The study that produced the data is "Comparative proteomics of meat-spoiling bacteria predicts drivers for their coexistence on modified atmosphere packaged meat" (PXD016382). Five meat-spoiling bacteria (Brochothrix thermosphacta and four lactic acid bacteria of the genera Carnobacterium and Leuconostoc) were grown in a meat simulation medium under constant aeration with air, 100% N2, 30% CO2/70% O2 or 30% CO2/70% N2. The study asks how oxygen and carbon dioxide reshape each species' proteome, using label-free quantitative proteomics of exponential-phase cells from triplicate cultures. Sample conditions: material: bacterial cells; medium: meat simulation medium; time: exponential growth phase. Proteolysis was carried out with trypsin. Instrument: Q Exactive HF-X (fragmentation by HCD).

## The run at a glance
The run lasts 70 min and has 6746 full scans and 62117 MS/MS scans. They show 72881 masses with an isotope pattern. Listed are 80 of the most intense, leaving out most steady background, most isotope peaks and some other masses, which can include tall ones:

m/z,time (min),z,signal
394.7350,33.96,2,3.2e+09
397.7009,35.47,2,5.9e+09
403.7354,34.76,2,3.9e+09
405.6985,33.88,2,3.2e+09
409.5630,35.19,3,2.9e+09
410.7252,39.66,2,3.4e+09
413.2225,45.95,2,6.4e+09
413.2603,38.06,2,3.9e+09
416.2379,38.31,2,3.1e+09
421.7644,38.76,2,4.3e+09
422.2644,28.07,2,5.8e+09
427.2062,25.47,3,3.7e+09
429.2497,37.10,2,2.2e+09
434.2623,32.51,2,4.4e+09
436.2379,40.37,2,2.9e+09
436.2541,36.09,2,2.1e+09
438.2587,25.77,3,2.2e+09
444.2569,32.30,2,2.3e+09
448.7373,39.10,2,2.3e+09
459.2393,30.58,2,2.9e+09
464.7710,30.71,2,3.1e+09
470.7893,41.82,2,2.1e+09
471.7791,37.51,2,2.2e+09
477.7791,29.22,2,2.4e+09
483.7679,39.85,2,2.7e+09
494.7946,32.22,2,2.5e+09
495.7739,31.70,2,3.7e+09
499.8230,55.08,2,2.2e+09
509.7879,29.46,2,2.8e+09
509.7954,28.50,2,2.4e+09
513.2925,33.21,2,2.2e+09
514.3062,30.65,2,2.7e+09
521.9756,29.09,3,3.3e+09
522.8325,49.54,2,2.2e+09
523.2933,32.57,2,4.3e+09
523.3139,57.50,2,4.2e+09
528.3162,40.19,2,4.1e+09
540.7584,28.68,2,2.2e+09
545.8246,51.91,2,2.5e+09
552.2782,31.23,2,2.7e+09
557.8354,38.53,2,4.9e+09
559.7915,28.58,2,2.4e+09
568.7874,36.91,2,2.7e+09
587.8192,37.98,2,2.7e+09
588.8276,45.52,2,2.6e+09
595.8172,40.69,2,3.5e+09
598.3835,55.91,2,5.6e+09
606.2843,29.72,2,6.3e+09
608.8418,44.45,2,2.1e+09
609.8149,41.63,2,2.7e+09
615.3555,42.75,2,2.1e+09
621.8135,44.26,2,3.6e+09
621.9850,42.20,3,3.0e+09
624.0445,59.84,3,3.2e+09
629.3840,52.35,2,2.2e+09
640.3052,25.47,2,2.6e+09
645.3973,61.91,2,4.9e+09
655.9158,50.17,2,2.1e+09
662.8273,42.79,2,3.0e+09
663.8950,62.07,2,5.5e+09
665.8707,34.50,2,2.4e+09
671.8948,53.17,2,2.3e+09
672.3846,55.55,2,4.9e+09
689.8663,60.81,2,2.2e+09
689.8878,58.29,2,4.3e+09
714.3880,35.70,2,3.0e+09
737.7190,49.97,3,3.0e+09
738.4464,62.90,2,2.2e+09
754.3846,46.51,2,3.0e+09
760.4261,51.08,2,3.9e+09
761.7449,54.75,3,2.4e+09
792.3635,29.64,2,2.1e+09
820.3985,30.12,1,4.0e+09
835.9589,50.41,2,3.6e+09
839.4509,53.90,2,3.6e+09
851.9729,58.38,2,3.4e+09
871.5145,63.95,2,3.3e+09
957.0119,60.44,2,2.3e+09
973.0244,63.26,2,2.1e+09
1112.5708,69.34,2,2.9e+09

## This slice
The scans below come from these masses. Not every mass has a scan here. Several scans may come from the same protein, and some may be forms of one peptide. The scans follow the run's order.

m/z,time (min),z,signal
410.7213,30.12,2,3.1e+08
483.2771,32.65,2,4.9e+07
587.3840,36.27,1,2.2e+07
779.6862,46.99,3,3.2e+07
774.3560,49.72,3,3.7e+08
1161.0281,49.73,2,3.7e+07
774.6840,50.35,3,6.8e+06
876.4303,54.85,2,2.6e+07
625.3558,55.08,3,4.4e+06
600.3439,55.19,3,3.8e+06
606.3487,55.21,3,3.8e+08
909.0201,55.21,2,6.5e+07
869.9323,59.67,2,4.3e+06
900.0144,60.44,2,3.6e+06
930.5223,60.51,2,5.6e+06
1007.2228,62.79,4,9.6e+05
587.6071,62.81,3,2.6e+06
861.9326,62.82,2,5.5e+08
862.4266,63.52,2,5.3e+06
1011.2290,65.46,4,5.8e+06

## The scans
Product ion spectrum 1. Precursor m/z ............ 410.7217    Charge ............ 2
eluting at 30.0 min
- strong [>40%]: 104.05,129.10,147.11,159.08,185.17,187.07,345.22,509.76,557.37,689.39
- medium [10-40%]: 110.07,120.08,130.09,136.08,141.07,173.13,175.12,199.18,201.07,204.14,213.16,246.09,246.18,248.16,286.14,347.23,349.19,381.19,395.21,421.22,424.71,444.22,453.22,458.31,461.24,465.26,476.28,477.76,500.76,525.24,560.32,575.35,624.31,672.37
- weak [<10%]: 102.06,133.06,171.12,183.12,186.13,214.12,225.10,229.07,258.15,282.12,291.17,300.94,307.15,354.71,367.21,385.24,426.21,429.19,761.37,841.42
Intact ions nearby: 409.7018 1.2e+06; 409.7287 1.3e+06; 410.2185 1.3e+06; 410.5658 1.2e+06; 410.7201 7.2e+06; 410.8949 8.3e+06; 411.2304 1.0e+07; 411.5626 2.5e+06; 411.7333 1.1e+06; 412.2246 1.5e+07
Best match: MNVETVK (confidence 99%)
Source protein: phosphoenolpyruvate--glycerone phosphotransferase (dhaL, A0A2R8A430)
Fragment matches: 104.05 [imm(M)], 129.10 [y1-H2O], 147.11 [y1], 689.39 [y6], 575.35 [y5], 130.09 [y1-NH3], 246.09 [b2], 347.23 [y3], 476.28 [y4], 672.37 [y6-NH3], 246.18 [y2], 444.22 [internal-NVET], 229.07 [b2-NH3], 102.06 [imm(E)]
Probably co-isolated: VLLGSHVSM[Oxidation]SGK (3+, m/z 410.90): 204.14 [y2], 213.16 [b2], 291.17 [y3], 525.24 [y5], 624.31 [y6], 761.37 [y7]

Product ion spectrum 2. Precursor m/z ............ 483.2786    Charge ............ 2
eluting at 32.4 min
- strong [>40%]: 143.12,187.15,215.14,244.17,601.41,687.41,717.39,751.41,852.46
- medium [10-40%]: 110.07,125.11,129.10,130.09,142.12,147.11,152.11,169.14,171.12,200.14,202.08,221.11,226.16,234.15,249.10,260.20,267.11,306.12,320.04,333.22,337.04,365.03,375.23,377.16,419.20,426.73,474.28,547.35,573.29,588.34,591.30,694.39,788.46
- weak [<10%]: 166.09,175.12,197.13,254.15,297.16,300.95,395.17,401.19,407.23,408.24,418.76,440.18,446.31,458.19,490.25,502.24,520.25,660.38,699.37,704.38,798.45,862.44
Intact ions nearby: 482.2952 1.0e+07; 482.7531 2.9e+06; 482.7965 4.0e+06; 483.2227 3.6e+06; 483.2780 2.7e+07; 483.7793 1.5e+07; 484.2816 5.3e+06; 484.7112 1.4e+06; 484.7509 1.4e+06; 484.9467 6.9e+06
Best match: LTGM[Oxidation]TLVSK (confidence 99%)
Source protein: phosphoenolpyruvate--glycerone phosphotransferase (dhaL, A0A2R8A430)
Fragment matches: 187.15 [a2], 751.41 [y7], 244.17 [a3], 852.46 [y8], 687.41 [y7-CH4SO], 215.14 [b2], 129.10 [y1-H2O], 147.11 [y1], 234.15 [y2], 788.46 [y8-CH4SO], 547.35 [y5], 333.22 [y3], 130.09 [y1-NH3], 426.73 [y8++], 306.12 [internal-TGM[Oxidation]], 694.39 [y6], 419.20 [b4], 197.13 [b2-H2O], 446.31 [y4], 254.15 [b3-H2O], 401.19 [b4-H2O], 520.25 [b5], 502.24 [b5-H2O]

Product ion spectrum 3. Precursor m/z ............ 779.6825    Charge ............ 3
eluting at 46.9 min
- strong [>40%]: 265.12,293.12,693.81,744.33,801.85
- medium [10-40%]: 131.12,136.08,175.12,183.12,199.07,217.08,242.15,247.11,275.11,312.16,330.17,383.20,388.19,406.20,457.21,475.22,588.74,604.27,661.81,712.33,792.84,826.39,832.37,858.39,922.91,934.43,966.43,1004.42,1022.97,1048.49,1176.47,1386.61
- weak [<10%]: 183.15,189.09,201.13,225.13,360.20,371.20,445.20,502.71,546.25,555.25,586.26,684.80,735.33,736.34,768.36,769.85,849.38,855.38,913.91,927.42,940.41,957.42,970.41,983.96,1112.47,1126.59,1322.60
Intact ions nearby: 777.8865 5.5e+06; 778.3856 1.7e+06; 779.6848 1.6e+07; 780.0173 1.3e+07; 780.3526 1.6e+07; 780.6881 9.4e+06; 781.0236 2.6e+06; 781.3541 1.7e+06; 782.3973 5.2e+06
Best match: EYLSELDTPIGDGDHGM[Oxidation]NMAR (confidence 50%); or EYLSELDTPIGDGDHGMNM[Oxidation]AR (confidence 35%)
These differ only in where the modification sits.
Source protein: phosphoenolpyruvate--glycerone phosphotransferase (dhaL, A0A2R8A430)
Fragment matches, assuming the first: 265.12 [a2], 693.81 [y13++], 293.12 [b2], 744.33 [y14++], 801.85 [y15++], 966.43 [y18++], 858.39 [y16++], 217.08 [internal-SE], 388.19 [b3-H2O], 661.81 [y13-CH4SO++], 275.11 [b2-H2O], 588.74 [y11++], 330.17 [internal-LSE], 1176.47 [y11], 199.07 [internal-SE-H2O], 1386.61 [y13], 832.37 [y7], 1004.42 [y9], 312.16 [internal-LSE-H2O], 475.22 [b4-H2O], 136.08 [imm(Y)], 1022.97 [y19++], 406.20 [b3], 712.33 [y14-CH4SO++], 934.43 [y18-CH4SO++], 922.91 [y17++], 175.12 [y1], 792.84 [y15-H2O++], 383.20 [internal-PIGD], 826.39 [y16-CH4SO++], 183.12 [internal-LS-H2O], 604.27 [b5-H2O], 201.13 [internal-LS], 957.42 [y18-H2O++], 769.85 [y15-CH4SO++], 768.36 [y7-CH4SO], 913.91 [y17-H2O++], 735.33 [y14-H2O++], 1112.47 [y11-CH4SO], 189.09 [internal-SE-CO], 502.71 [y9++], 849.38 [y16-H2O++], 555.25 [internal-PIGDGD], 445.20 [internal-SELD], 1322.60 [y13-CH4SO], 684.80 [y13-H2O++], 940.41 [y9-CH4SO]

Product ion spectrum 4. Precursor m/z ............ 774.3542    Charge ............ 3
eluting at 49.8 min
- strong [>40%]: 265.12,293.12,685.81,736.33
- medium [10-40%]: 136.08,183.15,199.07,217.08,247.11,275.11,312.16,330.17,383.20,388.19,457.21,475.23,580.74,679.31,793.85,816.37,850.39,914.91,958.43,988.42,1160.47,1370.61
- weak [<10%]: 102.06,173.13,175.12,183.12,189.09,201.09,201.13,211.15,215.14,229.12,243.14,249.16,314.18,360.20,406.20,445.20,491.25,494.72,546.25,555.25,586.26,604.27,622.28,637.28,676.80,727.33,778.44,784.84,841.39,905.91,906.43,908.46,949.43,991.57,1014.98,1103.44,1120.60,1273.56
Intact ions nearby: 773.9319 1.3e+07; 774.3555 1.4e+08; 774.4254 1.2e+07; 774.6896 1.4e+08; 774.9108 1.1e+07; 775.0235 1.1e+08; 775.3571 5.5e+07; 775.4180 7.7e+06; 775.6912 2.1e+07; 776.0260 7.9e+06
Best match: EYLSELDTPIGDGDHGMNMAR (confidence 99%)
Source protein: phosphoenolpyruvate--glycerone phosphotransferase (dhaL, A0A2R8A430)
Fragment matches: 685.81 [y13++], 265.12 [a2], 293.12 [b2], 736.33 [y14++], 793.85 [y15++], 958.43 [y18++], 1160.47 [y11], 1370.61 [y13], 850.39 [b7], 217.08 [internal-SE], 816.37 [y7], 988.42 [y9], 580.74 [y11++], 330.17 [internal-LSE], 275.11 [b2-H2O], 679.31 [y6], 388.19 [b3-H2O], 199.07 [internal-SE-H2O], 312.16 [internal-LSE-H2O], 914.91 [y17++], 136.08 [imm(Y)], 475.23 [b4-H2O], 383.20 [internal-PIGD], 183.15 [internal-PI-CO], 183.12 [internal-LS-H2O], 784.84 [y15-H2O++], 175.12 [y1], 727.33 [y14-H2O++], 406.20 [b3], 1014.98 [y19++], 637.28 [y12++], 905.91 [y17-H2O++], 841.39 [y16-H2O++], 949.43 [y18-H2O++], 1273.56 [y12], 201.13 [internal-LS], 676.80 [y13-H2O++], 189.09 [internal-SE-CO], 555.25 [internal-PIGDGD], 445.20 [internal-SELD], 494.72 [y9++], 604.27 [b5-H2O], 243.14 [internal-EL], 622.28 [b5], 215.14 [internal-EL-CO], 491.25 [y4], 211.15 [internal-PI], 229.12 [internal-LD], 102.06 [a1], 173.13 [internal-LS-CO]

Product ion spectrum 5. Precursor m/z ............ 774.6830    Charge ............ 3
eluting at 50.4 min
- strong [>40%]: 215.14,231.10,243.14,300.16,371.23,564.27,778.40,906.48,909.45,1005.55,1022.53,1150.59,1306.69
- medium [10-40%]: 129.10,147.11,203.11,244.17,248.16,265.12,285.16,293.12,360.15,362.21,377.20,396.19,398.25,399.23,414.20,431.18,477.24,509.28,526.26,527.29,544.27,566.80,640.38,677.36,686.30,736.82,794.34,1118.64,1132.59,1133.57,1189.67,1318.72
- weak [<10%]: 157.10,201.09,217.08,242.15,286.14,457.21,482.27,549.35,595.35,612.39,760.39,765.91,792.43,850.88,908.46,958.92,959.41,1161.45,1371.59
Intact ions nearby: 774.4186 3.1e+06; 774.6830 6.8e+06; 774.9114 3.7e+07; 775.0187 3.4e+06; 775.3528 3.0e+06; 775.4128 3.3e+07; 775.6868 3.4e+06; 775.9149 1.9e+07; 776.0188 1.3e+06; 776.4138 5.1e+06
Against scan 4, the neutral mass is about 0.99 Da heavier. Shared peaks include scan 4's b2. Shifted by that mass, divided by the ion's charge: scan 4's y11 to 1161.45, y13 to 1371.59, y13++ to 686.30, y14++ to 736.82, y15++ to 794.34.
Best match: EYLSELDTPIGDGDHGMN[Deamidated]MAR (confidence 80%)
Source protein: phosphoenolpyruvate--glycerone phosphotransferase (dhaL, A0A2R8A430), if the peptide is right
Fragment matches: 686.30 [y13++], 265.12 [a2], 293.12 [b2], 736.82 [y14++], 377.20 [y3], 794.34 [y15++], 850.88 [y16++], 958.92 [y18++], 1161.45 [y11], 1371.59 [y13]

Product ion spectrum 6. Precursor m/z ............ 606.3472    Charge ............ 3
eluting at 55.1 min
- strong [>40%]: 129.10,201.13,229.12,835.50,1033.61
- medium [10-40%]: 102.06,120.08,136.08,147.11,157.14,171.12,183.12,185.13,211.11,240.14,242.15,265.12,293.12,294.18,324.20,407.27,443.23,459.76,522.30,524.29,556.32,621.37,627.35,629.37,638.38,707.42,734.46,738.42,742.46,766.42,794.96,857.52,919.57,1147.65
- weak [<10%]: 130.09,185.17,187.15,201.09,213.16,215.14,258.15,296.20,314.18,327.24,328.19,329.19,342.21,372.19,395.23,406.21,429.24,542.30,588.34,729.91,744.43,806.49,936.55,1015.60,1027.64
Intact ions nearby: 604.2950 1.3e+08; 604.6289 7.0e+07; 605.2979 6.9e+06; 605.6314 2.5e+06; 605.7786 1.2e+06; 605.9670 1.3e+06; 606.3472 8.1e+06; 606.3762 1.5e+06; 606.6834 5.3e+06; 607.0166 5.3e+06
Best match: EVIAEKNPTTLVDIFK (confidence 99%)
Source protein: phosphoenolpyruvate--glycerone phosphotransferase (dhaL, A0A2R8A430)
Fragment matches: 201.13 [a2], 129.10 [y1-H2O], 835.50 [y7], 229.12 [b2], 1033.61 [y9], 621.37 [y5], 324.20 [b3-H2O], 766.42 [b7-H2O], 120.08 [imm(F)], 157.14 [internal-IA-CO], 294.18 [y2], 185.13 [internal-IA], 443.23 [internal-AEKN], 522.30 [y4], 734.46 [y6], 629.37 [y11-H2O++], 147.11 [y1], 240.14 [internal-EK-H2O], 738.42 [y13++], 1147.65 [y10], 211.11 [b2-H2O], 794.96 [y14++], 407.27 [y3], 638.38 [y11++], 102.06 [a1], 395.23 [b4-H2O], 185.17 [internal-VI-CO], 329.19 [internal-AEK], 215.14 [internal-TL], 729.91 [y13-NH3++], 328.19 [internal-LVD], 936.55 [y8], 201.09 [internal-AE], 187.15 [internal-TL-CO], 1015.60 [y9-H2O], 429.24 [internal-TLVD], 130.09 [y1-NH3], 372.19 [internal-EKN], 314.18 [internal-IAE], 258.15 [internal-EK], 213.16 [internal-VI], 342.21 [b3]

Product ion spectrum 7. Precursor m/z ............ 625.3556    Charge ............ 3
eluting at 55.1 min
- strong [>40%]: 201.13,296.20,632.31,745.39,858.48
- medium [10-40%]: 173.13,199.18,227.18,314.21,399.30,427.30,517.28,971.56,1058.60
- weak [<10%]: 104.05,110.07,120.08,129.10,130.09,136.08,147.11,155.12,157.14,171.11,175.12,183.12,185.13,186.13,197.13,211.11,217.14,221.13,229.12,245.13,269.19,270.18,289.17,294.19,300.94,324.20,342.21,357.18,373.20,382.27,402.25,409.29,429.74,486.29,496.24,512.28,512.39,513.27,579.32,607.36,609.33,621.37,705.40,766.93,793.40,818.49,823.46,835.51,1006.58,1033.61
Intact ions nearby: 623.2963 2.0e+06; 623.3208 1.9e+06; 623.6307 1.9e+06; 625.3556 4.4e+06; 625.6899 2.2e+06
Best match: EVIAEK[Carbamidomethyl]NPTTLVDIFK (confidence 30%); or EVIAE[Carbamidomethyl]KNPTTLVDIFK (confidence 5%)
These differ only in where the modification sits.
Source protein: phosphoenolpyruvate--glycerone phosphotransferase (dhaL, A0A2R8A430), if the peptide is right
Fragment matches, assuming the first: 201.13 [a2], 314.21 [a3], 229.12 [b2], 120.08 [imm(F)], 129.10 [y1-H2O], 835.51 [y7], 1033.61 [y9], 766.93 [y13++], 324.20 [b3-H2O], 147.11 [y1], 211.11 [b2-H2O], 621.37 [y5], 294.19 [y2], 342.21 [b3], 130.09 [y1-NH3], 818.49 [y7-NH3]

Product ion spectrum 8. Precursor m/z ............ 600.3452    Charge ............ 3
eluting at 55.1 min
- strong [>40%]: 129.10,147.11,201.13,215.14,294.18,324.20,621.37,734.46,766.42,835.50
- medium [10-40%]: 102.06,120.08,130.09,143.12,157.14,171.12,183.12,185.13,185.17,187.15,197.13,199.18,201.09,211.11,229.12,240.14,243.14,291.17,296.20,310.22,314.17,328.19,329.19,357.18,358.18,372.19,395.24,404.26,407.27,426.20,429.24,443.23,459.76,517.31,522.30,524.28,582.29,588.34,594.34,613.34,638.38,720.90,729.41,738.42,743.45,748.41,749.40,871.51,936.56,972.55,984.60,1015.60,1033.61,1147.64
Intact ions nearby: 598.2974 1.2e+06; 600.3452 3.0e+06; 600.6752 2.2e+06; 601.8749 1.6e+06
Compared with scan 6, this peptide measures about 18.01 Da lighter. Shared peaks include that scan's y5, y6, y7, y8, y9, y10, y11++ and y13++. Shifted by that mass: that scan's b2 to 211.11, b3 to 324.20.
Best match: [Glu->pyro-Glu]-EVIAEKNPTTLVDIFK (confidence 50%)
Source protein: phosphoenolpyruvate--glycerone phosphotransferase (dhaL, A0A2R8A430), if the peptide is right
Fragment matches: 835.50 [y7], 129.10 [y1-H2O], 324.20 [b3], 766.42 [b7], 621.37 [y5], 201.13 [internal-DI-CO], 294.18 [y2], 147.11 [y1], 215.14 [internal-TL], 734.46 [y6], 183.12 [a2], 524.28 [b10-H2O++], 187.15 [internal-TL-CO], 522.30 [y4], 1033.61 [y9], 443.23 [internal-AEKN], 120.08 [imm(F)], 407.27 [y3], 395.24 [b4], 1015.60 [y9-H2O], 296.20 [a3], 197.13 [internal-TL-H2O], 229.12 [internal-DI], 201.09 [internal-AE], 372.19 [internal-EKN], 185.13 [internal-IA], 738.42 [y13++], 429.24 [internal-TLVD], 130.09 [y1-NH3], 729.41 [y13-H2O++], 328.19 [internal-LVD], 748.41 [b7-H2O], 329.19 [internal-AEK], 211.11 [b2], 157.14 [internal-IA-CO], 594.34 [parent-H2O+++], 936.56 [y8], 1147.64 [y10], 314.17 [internal-IAE], 517.31 [y9++], 102.06 [imm(E)], 638.38 [y11++]

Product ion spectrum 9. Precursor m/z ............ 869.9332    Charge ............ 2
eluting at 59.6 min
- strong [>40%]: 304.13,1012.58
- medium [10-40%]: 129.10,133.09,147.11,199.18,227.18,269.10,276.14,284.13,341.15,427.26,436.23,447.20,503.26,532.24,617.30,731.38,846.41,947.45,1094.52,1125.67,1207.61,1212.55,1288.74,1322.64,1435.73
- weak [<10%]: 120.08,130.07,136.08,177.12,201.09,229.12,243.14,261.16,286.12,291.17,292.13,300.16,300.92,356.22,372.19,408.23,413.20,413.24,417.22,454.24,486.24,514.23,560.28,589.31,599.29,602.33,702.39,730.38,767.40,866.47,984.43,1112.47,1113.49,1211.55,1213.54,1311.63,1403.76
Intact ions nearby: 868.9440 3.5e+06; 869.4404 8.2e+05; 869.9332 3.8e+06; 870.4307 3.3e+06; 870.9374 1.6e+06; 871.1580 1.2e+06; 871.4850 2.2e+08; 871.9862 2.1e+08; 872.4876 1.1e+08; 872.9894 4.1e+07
Best match: TW[Oxidation]LDLFTDEVNQNK (confidence 75%)
Source protein: phosphoenolpyruvate--glycerone phosphotransferase (dhaL, A0A2R8A430), if the peptide is right
Fragment matches: 304.13 [b2], 1094.52 [y9], 947.45 [y8], 1322.64 [y11], 503.26 [y4], 1435.73 [y12], 532.24 [b4], 276.14 [a2], 1207.61 [y10], 846.41 [y7], 731.38 [y6], 129.10 [y1-H2O], 147.11 [y1], 261.16 [y2], 286.12 [b2-H2O], 417.22 [b3], 514.23 [b4-H2O], 602.33 [y5], 486.24 [y4-NH3], 120.08 [imm(F)], 372.19 [y3-NH3]

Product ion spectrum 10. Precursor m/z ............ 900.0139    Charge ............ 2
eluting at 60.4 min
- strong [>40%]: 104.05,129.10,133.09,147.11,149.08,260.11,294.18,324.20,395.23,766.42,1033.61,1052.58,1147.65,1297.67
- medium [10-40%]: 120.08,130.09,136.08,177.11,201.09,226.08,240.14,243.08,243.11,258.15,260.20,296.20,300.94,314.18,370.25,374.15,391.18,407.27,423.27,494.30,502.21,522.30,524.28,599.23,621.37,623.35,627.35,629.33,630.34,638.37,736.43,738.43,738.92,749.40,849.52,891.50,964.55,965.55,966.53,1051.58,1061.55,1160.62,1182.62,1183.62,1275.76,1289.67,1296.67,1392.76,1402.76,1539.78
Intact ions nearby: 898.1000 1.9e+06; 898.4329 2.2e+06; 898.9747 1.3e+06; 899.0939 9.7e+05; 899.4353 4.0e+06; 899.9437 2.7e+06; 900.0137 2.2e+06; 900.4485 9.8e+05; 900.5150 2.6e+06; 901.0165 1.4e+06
Compared with scan 6, the neutral mass is about 18.01 Da lighter. Recurring here: that scan's y1, y2, y3, y4, y5, y9, y10 and y11++. Moved by the same mass: that scan's b3 to 324.20.
Best match: [Glu->pyro-Glu]-EVIAEKNPTTLVDIFK (confidence 75%)
Source protein: phosphoenolpyruvate--glycerone phosphotransferase (dhaL, A0A2R8A430), if the peptide is right
Fragment matches: 1033.61 [y9], 129.10 [y1-H2O], 147.11 [y1], 324.20 [b3], 294.18 [y2], 395.23 [b4], 1147.65 [y10], 766.42 [b7], 522.30 [y4], 524.28 [b5], 407.27 [y3], 130.09 [y1-NH3], 314.18 [internal-IAE], 120.08 [imm(F)], 1392.76 [b13], 891.50 [parent-NH3++], 638.37 [y11++], 1275.76 [y11], 738.43 [a7], 296.20 [a3], 627.35 [internal-PTTLVD], 749.40 [b7-NH3], 621.37 [y5]

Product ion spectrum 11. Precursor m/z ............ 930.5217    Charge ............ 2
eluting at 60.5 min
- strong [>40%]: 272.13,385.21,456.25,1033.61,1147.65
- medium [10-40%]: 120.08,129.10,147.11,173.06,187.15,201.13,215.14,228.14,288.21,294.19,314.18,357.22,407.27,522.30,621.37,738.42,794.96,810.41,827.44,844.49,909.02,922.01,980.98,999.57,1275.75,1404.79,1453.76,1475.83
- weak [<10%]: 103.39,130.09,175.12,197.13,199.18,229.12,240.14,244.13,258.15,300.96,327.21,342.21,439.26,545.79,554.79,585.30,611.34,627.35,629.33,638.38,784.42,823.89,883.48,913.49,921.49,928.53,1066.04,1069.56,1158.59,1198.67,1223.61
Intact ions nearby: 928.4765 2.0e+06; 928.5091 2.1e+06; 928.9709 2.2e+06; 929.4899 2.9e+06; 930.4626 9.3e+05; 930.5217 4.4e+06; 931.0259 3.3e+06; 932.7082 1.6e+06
Relative to scan 6, the neutral mass is about 43.01 Da heavier. The peaks in common include scan 6's y3, y4, y5, y9, y10, y11++, y13++ and y14++. Moved by the same mass: that scan's b2 to 272.13, b3 to 385.21.
Best match: [Carbamyl]-EVIAEKNPTTLVDIFK (confidence 90%)
Source protein: phosphoenolpyruvate--glycerone phosphotransferase (dhaL, A0A2R8A430)
Fragment matches: 272.13 [b2], 385.21 [b3], 1033.61 [y9], 1147.65 [y10], 456.25 [b4], 294.19 [y2], 129.10 [y1-H2O], 173.06 [b1], 922.01 [parent-NH3++], 187.15 [internal-TL-CO], 215.14 [internal-TL], 1475.83 [y13], 147.11 [y1], 1275.75 [y11], 522.30 [y4], 407.27 [y3], 827.44 [b7], 1404.79 [y12], 794.96 [y14++], 120.08 [imm(F)], 844.49 [y15++], 621.37 [y5], 1453.76 [b13], 201.13 [internal-DI-CO], 314.18 [internal-IAE], 738.42 [y13++], 810.41 [b7-NH3], 357.22 [a3], 611.34 [b11-H2O++], 585.30 [b5], 258.15 [internal-EK], 554.79 [b10-H2O++], 240.14 [internal-EK-H2O], 229.12 [internal-DI], 130.09 [y1-NH3], 638.38 [y11++], 244.13 [a2], 197.13 [internal-TL-H2O]

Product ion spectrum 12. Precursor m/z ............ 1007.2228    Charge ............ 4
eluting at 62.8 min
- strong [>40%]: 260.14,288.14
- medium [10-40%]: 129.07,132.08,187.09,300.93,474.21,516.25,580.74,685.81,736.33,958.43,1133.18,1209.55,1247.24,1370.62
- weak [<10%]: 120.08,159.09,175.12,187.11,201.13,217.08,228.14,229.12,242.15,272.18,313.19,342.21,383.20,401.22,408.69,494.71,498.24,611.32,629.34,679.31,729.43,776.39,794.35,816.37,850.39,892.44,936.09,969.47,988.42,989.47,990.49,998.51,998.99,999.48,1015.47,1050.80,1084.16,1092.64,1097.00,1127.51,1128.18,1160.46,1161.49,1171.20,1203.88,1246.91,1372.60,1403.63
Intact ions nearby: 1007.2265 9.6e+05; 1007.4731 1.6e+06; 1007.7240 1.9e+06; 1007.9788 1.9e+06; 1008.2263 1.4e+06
Best match: TWLDLFTDEVN[Deamidated]QNKEYLSELDTPIGDGDHGMNMAR (confidence 40%); or TWLDLFTDEVNQN[Deamidated]KEYLSELDTPIGDGDHGMNMAR (confidence 35%)
These differ only in where the modification sits.
Source protein: phosphoenolpyruvate--glycerone phosphotransferase (dhaL, A0A2R8A430), if the peptide is right
Fragment matches, assuming the first: 288.14 [b2], 260.14 [a2], 685.81 [y13++], 736.33 [y14++], 516.25 [b4], 1247.24 [y33+++ isotope], 1370.62 [y13], 1133.18 [y30+++], 474.21 [y4-NH3], 958.43 [y18++], 580.74 [y11++], 988.42 [y9], 679.31 [y6], 401.22 [b3], 201.13 [internal-LS], 1084.16 [y29+++], 1160.46 [y11], 494.71 [y9++], 629.34 [b5], 159.09 [imm(W)], 816.37 [y7], 999.48 [b16++], 1246.91 [y33+++], 175.12 [y1], 498.24 [b4-H2O], 229.12 [internal-LD], 120.08 [imm(F)], 342.21 [internal-LDL], 850.39 [y16++], 217.08 [internal-TD], 936.09 [y25+++], 611.32 [b5-H2O], 1403.63 [y25++], 383.20 [internal-PIGD], 408.69 [y7++]

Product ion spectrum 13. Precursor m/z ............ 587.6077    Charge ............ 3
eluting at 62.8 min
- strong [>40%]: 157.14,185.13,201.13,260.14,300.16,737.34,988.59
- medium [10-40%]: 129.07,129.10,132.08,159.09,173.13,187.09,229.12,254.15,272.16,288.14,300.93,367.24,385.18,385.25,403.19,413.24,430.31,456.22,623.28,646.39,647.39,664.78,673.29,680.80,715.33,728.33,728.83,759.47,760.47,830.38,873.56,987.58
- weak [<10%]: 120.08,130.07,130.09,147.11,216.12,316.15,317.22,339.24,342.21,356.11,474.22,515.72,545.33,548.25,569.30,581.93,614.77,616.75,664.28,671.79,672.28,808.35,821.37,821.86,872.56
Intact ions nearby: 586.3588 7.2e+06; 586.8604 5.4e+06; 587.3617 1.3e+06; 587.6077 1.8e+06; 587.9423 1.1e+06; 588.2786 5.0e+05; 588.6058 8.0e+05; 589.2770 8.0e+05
Best match: unassigned

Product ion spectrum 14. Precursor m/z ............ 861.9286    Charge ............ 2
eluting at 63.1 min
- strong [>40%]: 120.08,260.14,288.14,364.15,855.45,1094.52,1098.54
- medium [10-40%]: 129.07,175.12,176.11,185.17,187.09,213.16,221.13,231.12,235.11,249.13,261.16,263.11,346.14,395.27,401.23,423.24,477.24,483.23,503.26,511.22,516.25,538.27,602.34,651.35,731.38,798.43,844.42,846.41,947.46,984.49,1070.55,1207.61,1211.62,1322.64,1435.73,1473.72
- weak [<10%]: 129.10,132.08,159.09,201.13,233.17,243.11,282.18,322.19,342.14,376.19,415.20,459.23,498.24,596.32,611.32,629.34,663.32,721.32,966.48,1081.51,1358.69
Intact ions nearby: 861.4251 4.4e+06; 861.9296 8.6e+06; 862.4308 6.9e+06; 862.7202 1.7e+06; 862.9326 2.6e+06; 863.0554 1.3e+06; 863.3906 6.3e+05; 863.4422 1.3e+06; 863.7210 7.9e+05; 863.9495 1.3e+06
Best match: TWLDLFTDEVNQNK (confidence 99%)
Source protein: phosphoenolpyruvate--glycerone phosphotransferase (dhaL, A0A2R8A430)
Fragment matches: 288.14 [b2], 260.14 [a2], 120.08 [imm(F)], 1094.52 [y9], 947.46 [y8], 1435.73 [y12], 1322.64 [y11], 503.26 [y4], 516.25 [b4], 731.38 [y6], 846.41 [y7], 1207.61 [y10], 477.24 [internal-DLFT], 401.23 [b3], 602.34 [y5], 498.24 [b4-H2O], 159.09 [imm(W)], 611.32 [b5-H2O], 415.20 [internal-WLD], 629.34 [b5], 376.19 [internal-DLF], 129.10 [y1-H2O]
Probably co-isolated: FTDFLNEGFIDTFR (2+, m/z 861.41): 175.12 [y1], 249.13 [b2], 322.19 [y2], 364.15 [b3], 423.24 [y3], 511.22 [b4], 538.27 [y4], 651.35 [y5], 798.43 [y6], 855.45 [y7], 984.49 [y8], 1098.54 [y9], 1211.62 [y10], 1358.69 [y11], 1473.72 [y12]

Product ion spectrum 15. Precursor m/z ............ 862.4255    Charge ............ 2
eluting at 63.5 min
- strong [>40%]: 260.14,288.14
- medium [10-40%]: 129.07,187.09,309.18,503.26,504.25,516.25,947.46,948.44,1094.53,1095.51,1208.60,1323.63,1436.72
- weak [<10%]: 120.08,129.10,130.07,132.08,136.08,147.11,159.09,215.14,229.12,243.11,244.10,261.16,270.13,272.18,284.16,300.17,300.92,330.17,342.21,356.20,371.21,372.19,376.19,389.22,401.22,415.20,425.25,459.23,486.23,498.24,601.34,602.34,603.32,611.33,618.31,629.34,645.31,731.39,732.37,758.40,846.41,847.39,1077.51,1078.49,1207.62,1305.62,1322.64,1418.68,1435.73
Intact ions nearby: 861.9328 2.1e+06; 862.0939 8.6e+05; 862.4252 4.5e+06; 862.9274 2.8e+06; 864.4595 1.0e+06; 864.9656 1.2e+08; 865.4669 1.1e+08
Against scan 14, this peptide measures about 0.99 Da heavier. Shared peaks include that scan's b2, b3, b4 and b5. Moved by the same mass: that scan's y4 to 504.25, y5 to 603.32, y6 to 732.37, y7 to 847.39, y8 to 948.44.
Best match: TWLDLFTDEVN[Deamidated]QNK (confidence 95%)
Source protein: phosphoenolpyruvate--glycerone phosphotransferase (dhaL, A0A2R8A430)
Fragment matches: 288.14 [b2], 260.14 [a2], 1095.51 [y9], 948.44 [y8], 1323.63 [y11], 1436.72 [y12], 516.25 [b4], 504.25 [y4], 1208.60 [y10], 401.22 [b3], 847.39 [y7], 498.24 [b4-H2O], 389.22 [y3], 261.16 [y2], 732.37 [y6], 415.20 [internal-WLD], 120.08 [imm(F)], 611.33 [b5-H2O], 159.09 [imm(W)], 129.10 [y1-H2O], 603.32 [y5], 601.34 [a5], 629.34 [b5], 342.21 [internal-LDL], 270.13 [b2-H2O], 372.19 [y3-NH3], 229.12 [internal-LD], 147.11 [y1], 243.11 [internal-QN], 486.23 [y4-H2O], 371.21 [y3-H2O], 1077.51 [y9-H2O], 1305.62 [y11-H2O], 300.17 [internal-WL], 758.40 [b6-H2O], 376.19 [internal-DLF], 1078.49 [y9-NH3], 244.10 [internal-N[Deamidated]Q], 272.18 [internal-WL-CO]

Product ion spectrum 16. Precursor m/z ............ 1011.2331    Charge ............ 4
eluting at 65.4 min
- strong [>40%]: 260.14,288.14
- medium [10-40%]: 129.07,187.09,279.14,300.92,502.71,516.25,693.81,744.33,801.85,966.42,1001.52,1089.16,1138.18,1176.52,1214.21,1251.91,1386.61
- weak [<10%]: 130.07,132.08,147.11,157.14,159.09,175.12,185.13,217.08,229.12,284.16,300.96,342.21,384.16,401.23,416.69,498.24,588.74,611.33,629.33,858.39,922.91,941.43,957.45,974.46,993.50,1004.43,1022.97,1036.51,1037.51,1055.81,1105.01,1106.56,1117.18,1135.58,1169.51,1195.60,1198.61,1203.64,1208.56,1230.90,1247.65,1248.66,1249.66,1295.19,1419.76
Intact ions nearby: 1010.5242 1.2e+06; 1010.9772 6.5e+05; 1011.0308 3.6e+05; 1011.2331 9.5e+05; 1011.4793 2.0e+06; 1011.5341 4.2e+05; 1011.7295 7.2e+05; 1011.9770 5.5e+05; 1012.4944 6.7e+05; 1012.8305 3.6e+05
Best match: TWLDLFTDEVNQNKEYLSELDTPIGDGDHGM[Oxidation]NMAR as its M+1 isotope (confidence 45%); or TWLDLFTDEVNQNKEYLSELDTPIGDGDHGMNM[Oxidation]AR as its M+1 isotope (confidence 35%)
These differ only in where the modification sits.
Source protein: phosphoenolpyruvate--glycerone phosphotransferase (dhaL, A0A2R8A430), if the peptide is right
Fragment matches, assuming the first: 288.14 [b2], 260.14 [a2], 693.81 [y13++], 744.33 [y14++], 516.25 [b4], 1138.18 [y30+++], 1251.91 [y33+++], 966.42 [y18++], 1386.61 [y13], 1214.21 [y32+++], 1089.16 [y29+++], 801.85 [y15++], 502.71 [y9++], 401.23 [b3], 159.09 [imm(W)], 1004.43 [y9], 629.33 [b5], 1022.97 [y19++], 858.39 [y16++], 229.12 [internal-LD], 588.74 [y11++], 175.12 [y1], 611.33 [b5-H2O], 974.46 [b8-H2O], 217.08 [internal-TD], 416.69 [y7++], 342.21 [internal-LDL], 922.91 [y17++], 498.24 [b4-H2O]

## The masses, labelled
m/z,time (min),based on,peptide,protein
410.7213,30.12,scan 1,MNVETVK,dhaL
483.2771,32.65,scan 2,LTGM[Oxidation]TLVSK,dhaL
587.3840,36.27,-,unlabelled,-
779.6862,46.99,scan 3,EYLSELDTPIGDGDHGM[Oxidation]NMAR (site uncertain),dhaL
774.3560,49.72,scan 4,EYLSELDTPIGDGDHGMNMAR,dhaL
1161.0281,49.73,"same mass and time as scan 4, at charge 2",EYLSELDTPIGDGDHGMNMAR,dhaL
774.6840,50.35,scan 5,EYLSELDTPIGDGDHGMN[Deamidated]MAR (uncertain),"dhaL, if the peptide is right"
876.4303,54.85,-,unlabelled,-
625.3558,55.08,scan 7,EVIAEK[Carbamidomethyl]NPTTLVDIFK (only a guess),"dhaL, if the peptide is right"
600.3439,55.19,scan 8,[Glu->pyro-Glu]-EVIAEKNPTTLVDIFK (uncertain),"dhaL, if the peptide is right"
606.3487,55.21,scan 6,EVIAEKNPTTLVDIFK,dhaL
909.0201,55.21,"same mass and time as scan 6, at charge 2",EVIAEKNPTTLVDIFK,dhaL
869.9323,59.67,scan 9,TW[Oxidation]LDLFTDEVNQNK (uncertain),"dhaL, if the peptide is right"
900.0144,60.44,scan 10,[Glu->pyro-Glu]-EVIAEKNPTTLVDIFK (uncertain),"dhaL, if the peptide is right"
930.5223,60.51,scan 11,[Carbamyl]-EVIAEKNPTTLVDIFK,dhaL
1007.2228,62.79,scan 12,TWLDLFTDEVN[Deamidated]QNKEYLSELDTPIGDGDHGMNMAR (only a guess),"dhaL, if the peptide is right"
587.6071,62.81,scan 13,unlabelled,-
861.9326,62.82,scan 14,TWLDLFTDEVNQNK,dhaL
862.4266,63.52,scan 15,TWLDLFTDEVN[Deamidated]QNK,dhaL
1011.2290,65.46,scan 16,TWLDLFTDEVNQNKEYLSELDTPIGDGDHGM[Oxidation]NMAR as its M+1 isotope (only a guess),"dhaL, if the peptide is right"

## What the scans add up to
- Scans 1, 2, 3, 4, 6, 11, 14 and 15: 5 peptides of phosphoenolpyruvate--glycerone phosphotransferase (dhaL, A0A2R8A430). These scans cover residues 1-42 and 49-73 of its 193 residues. Scans 5, 7, 8, 9, 10, 12 and 16 may belong here too.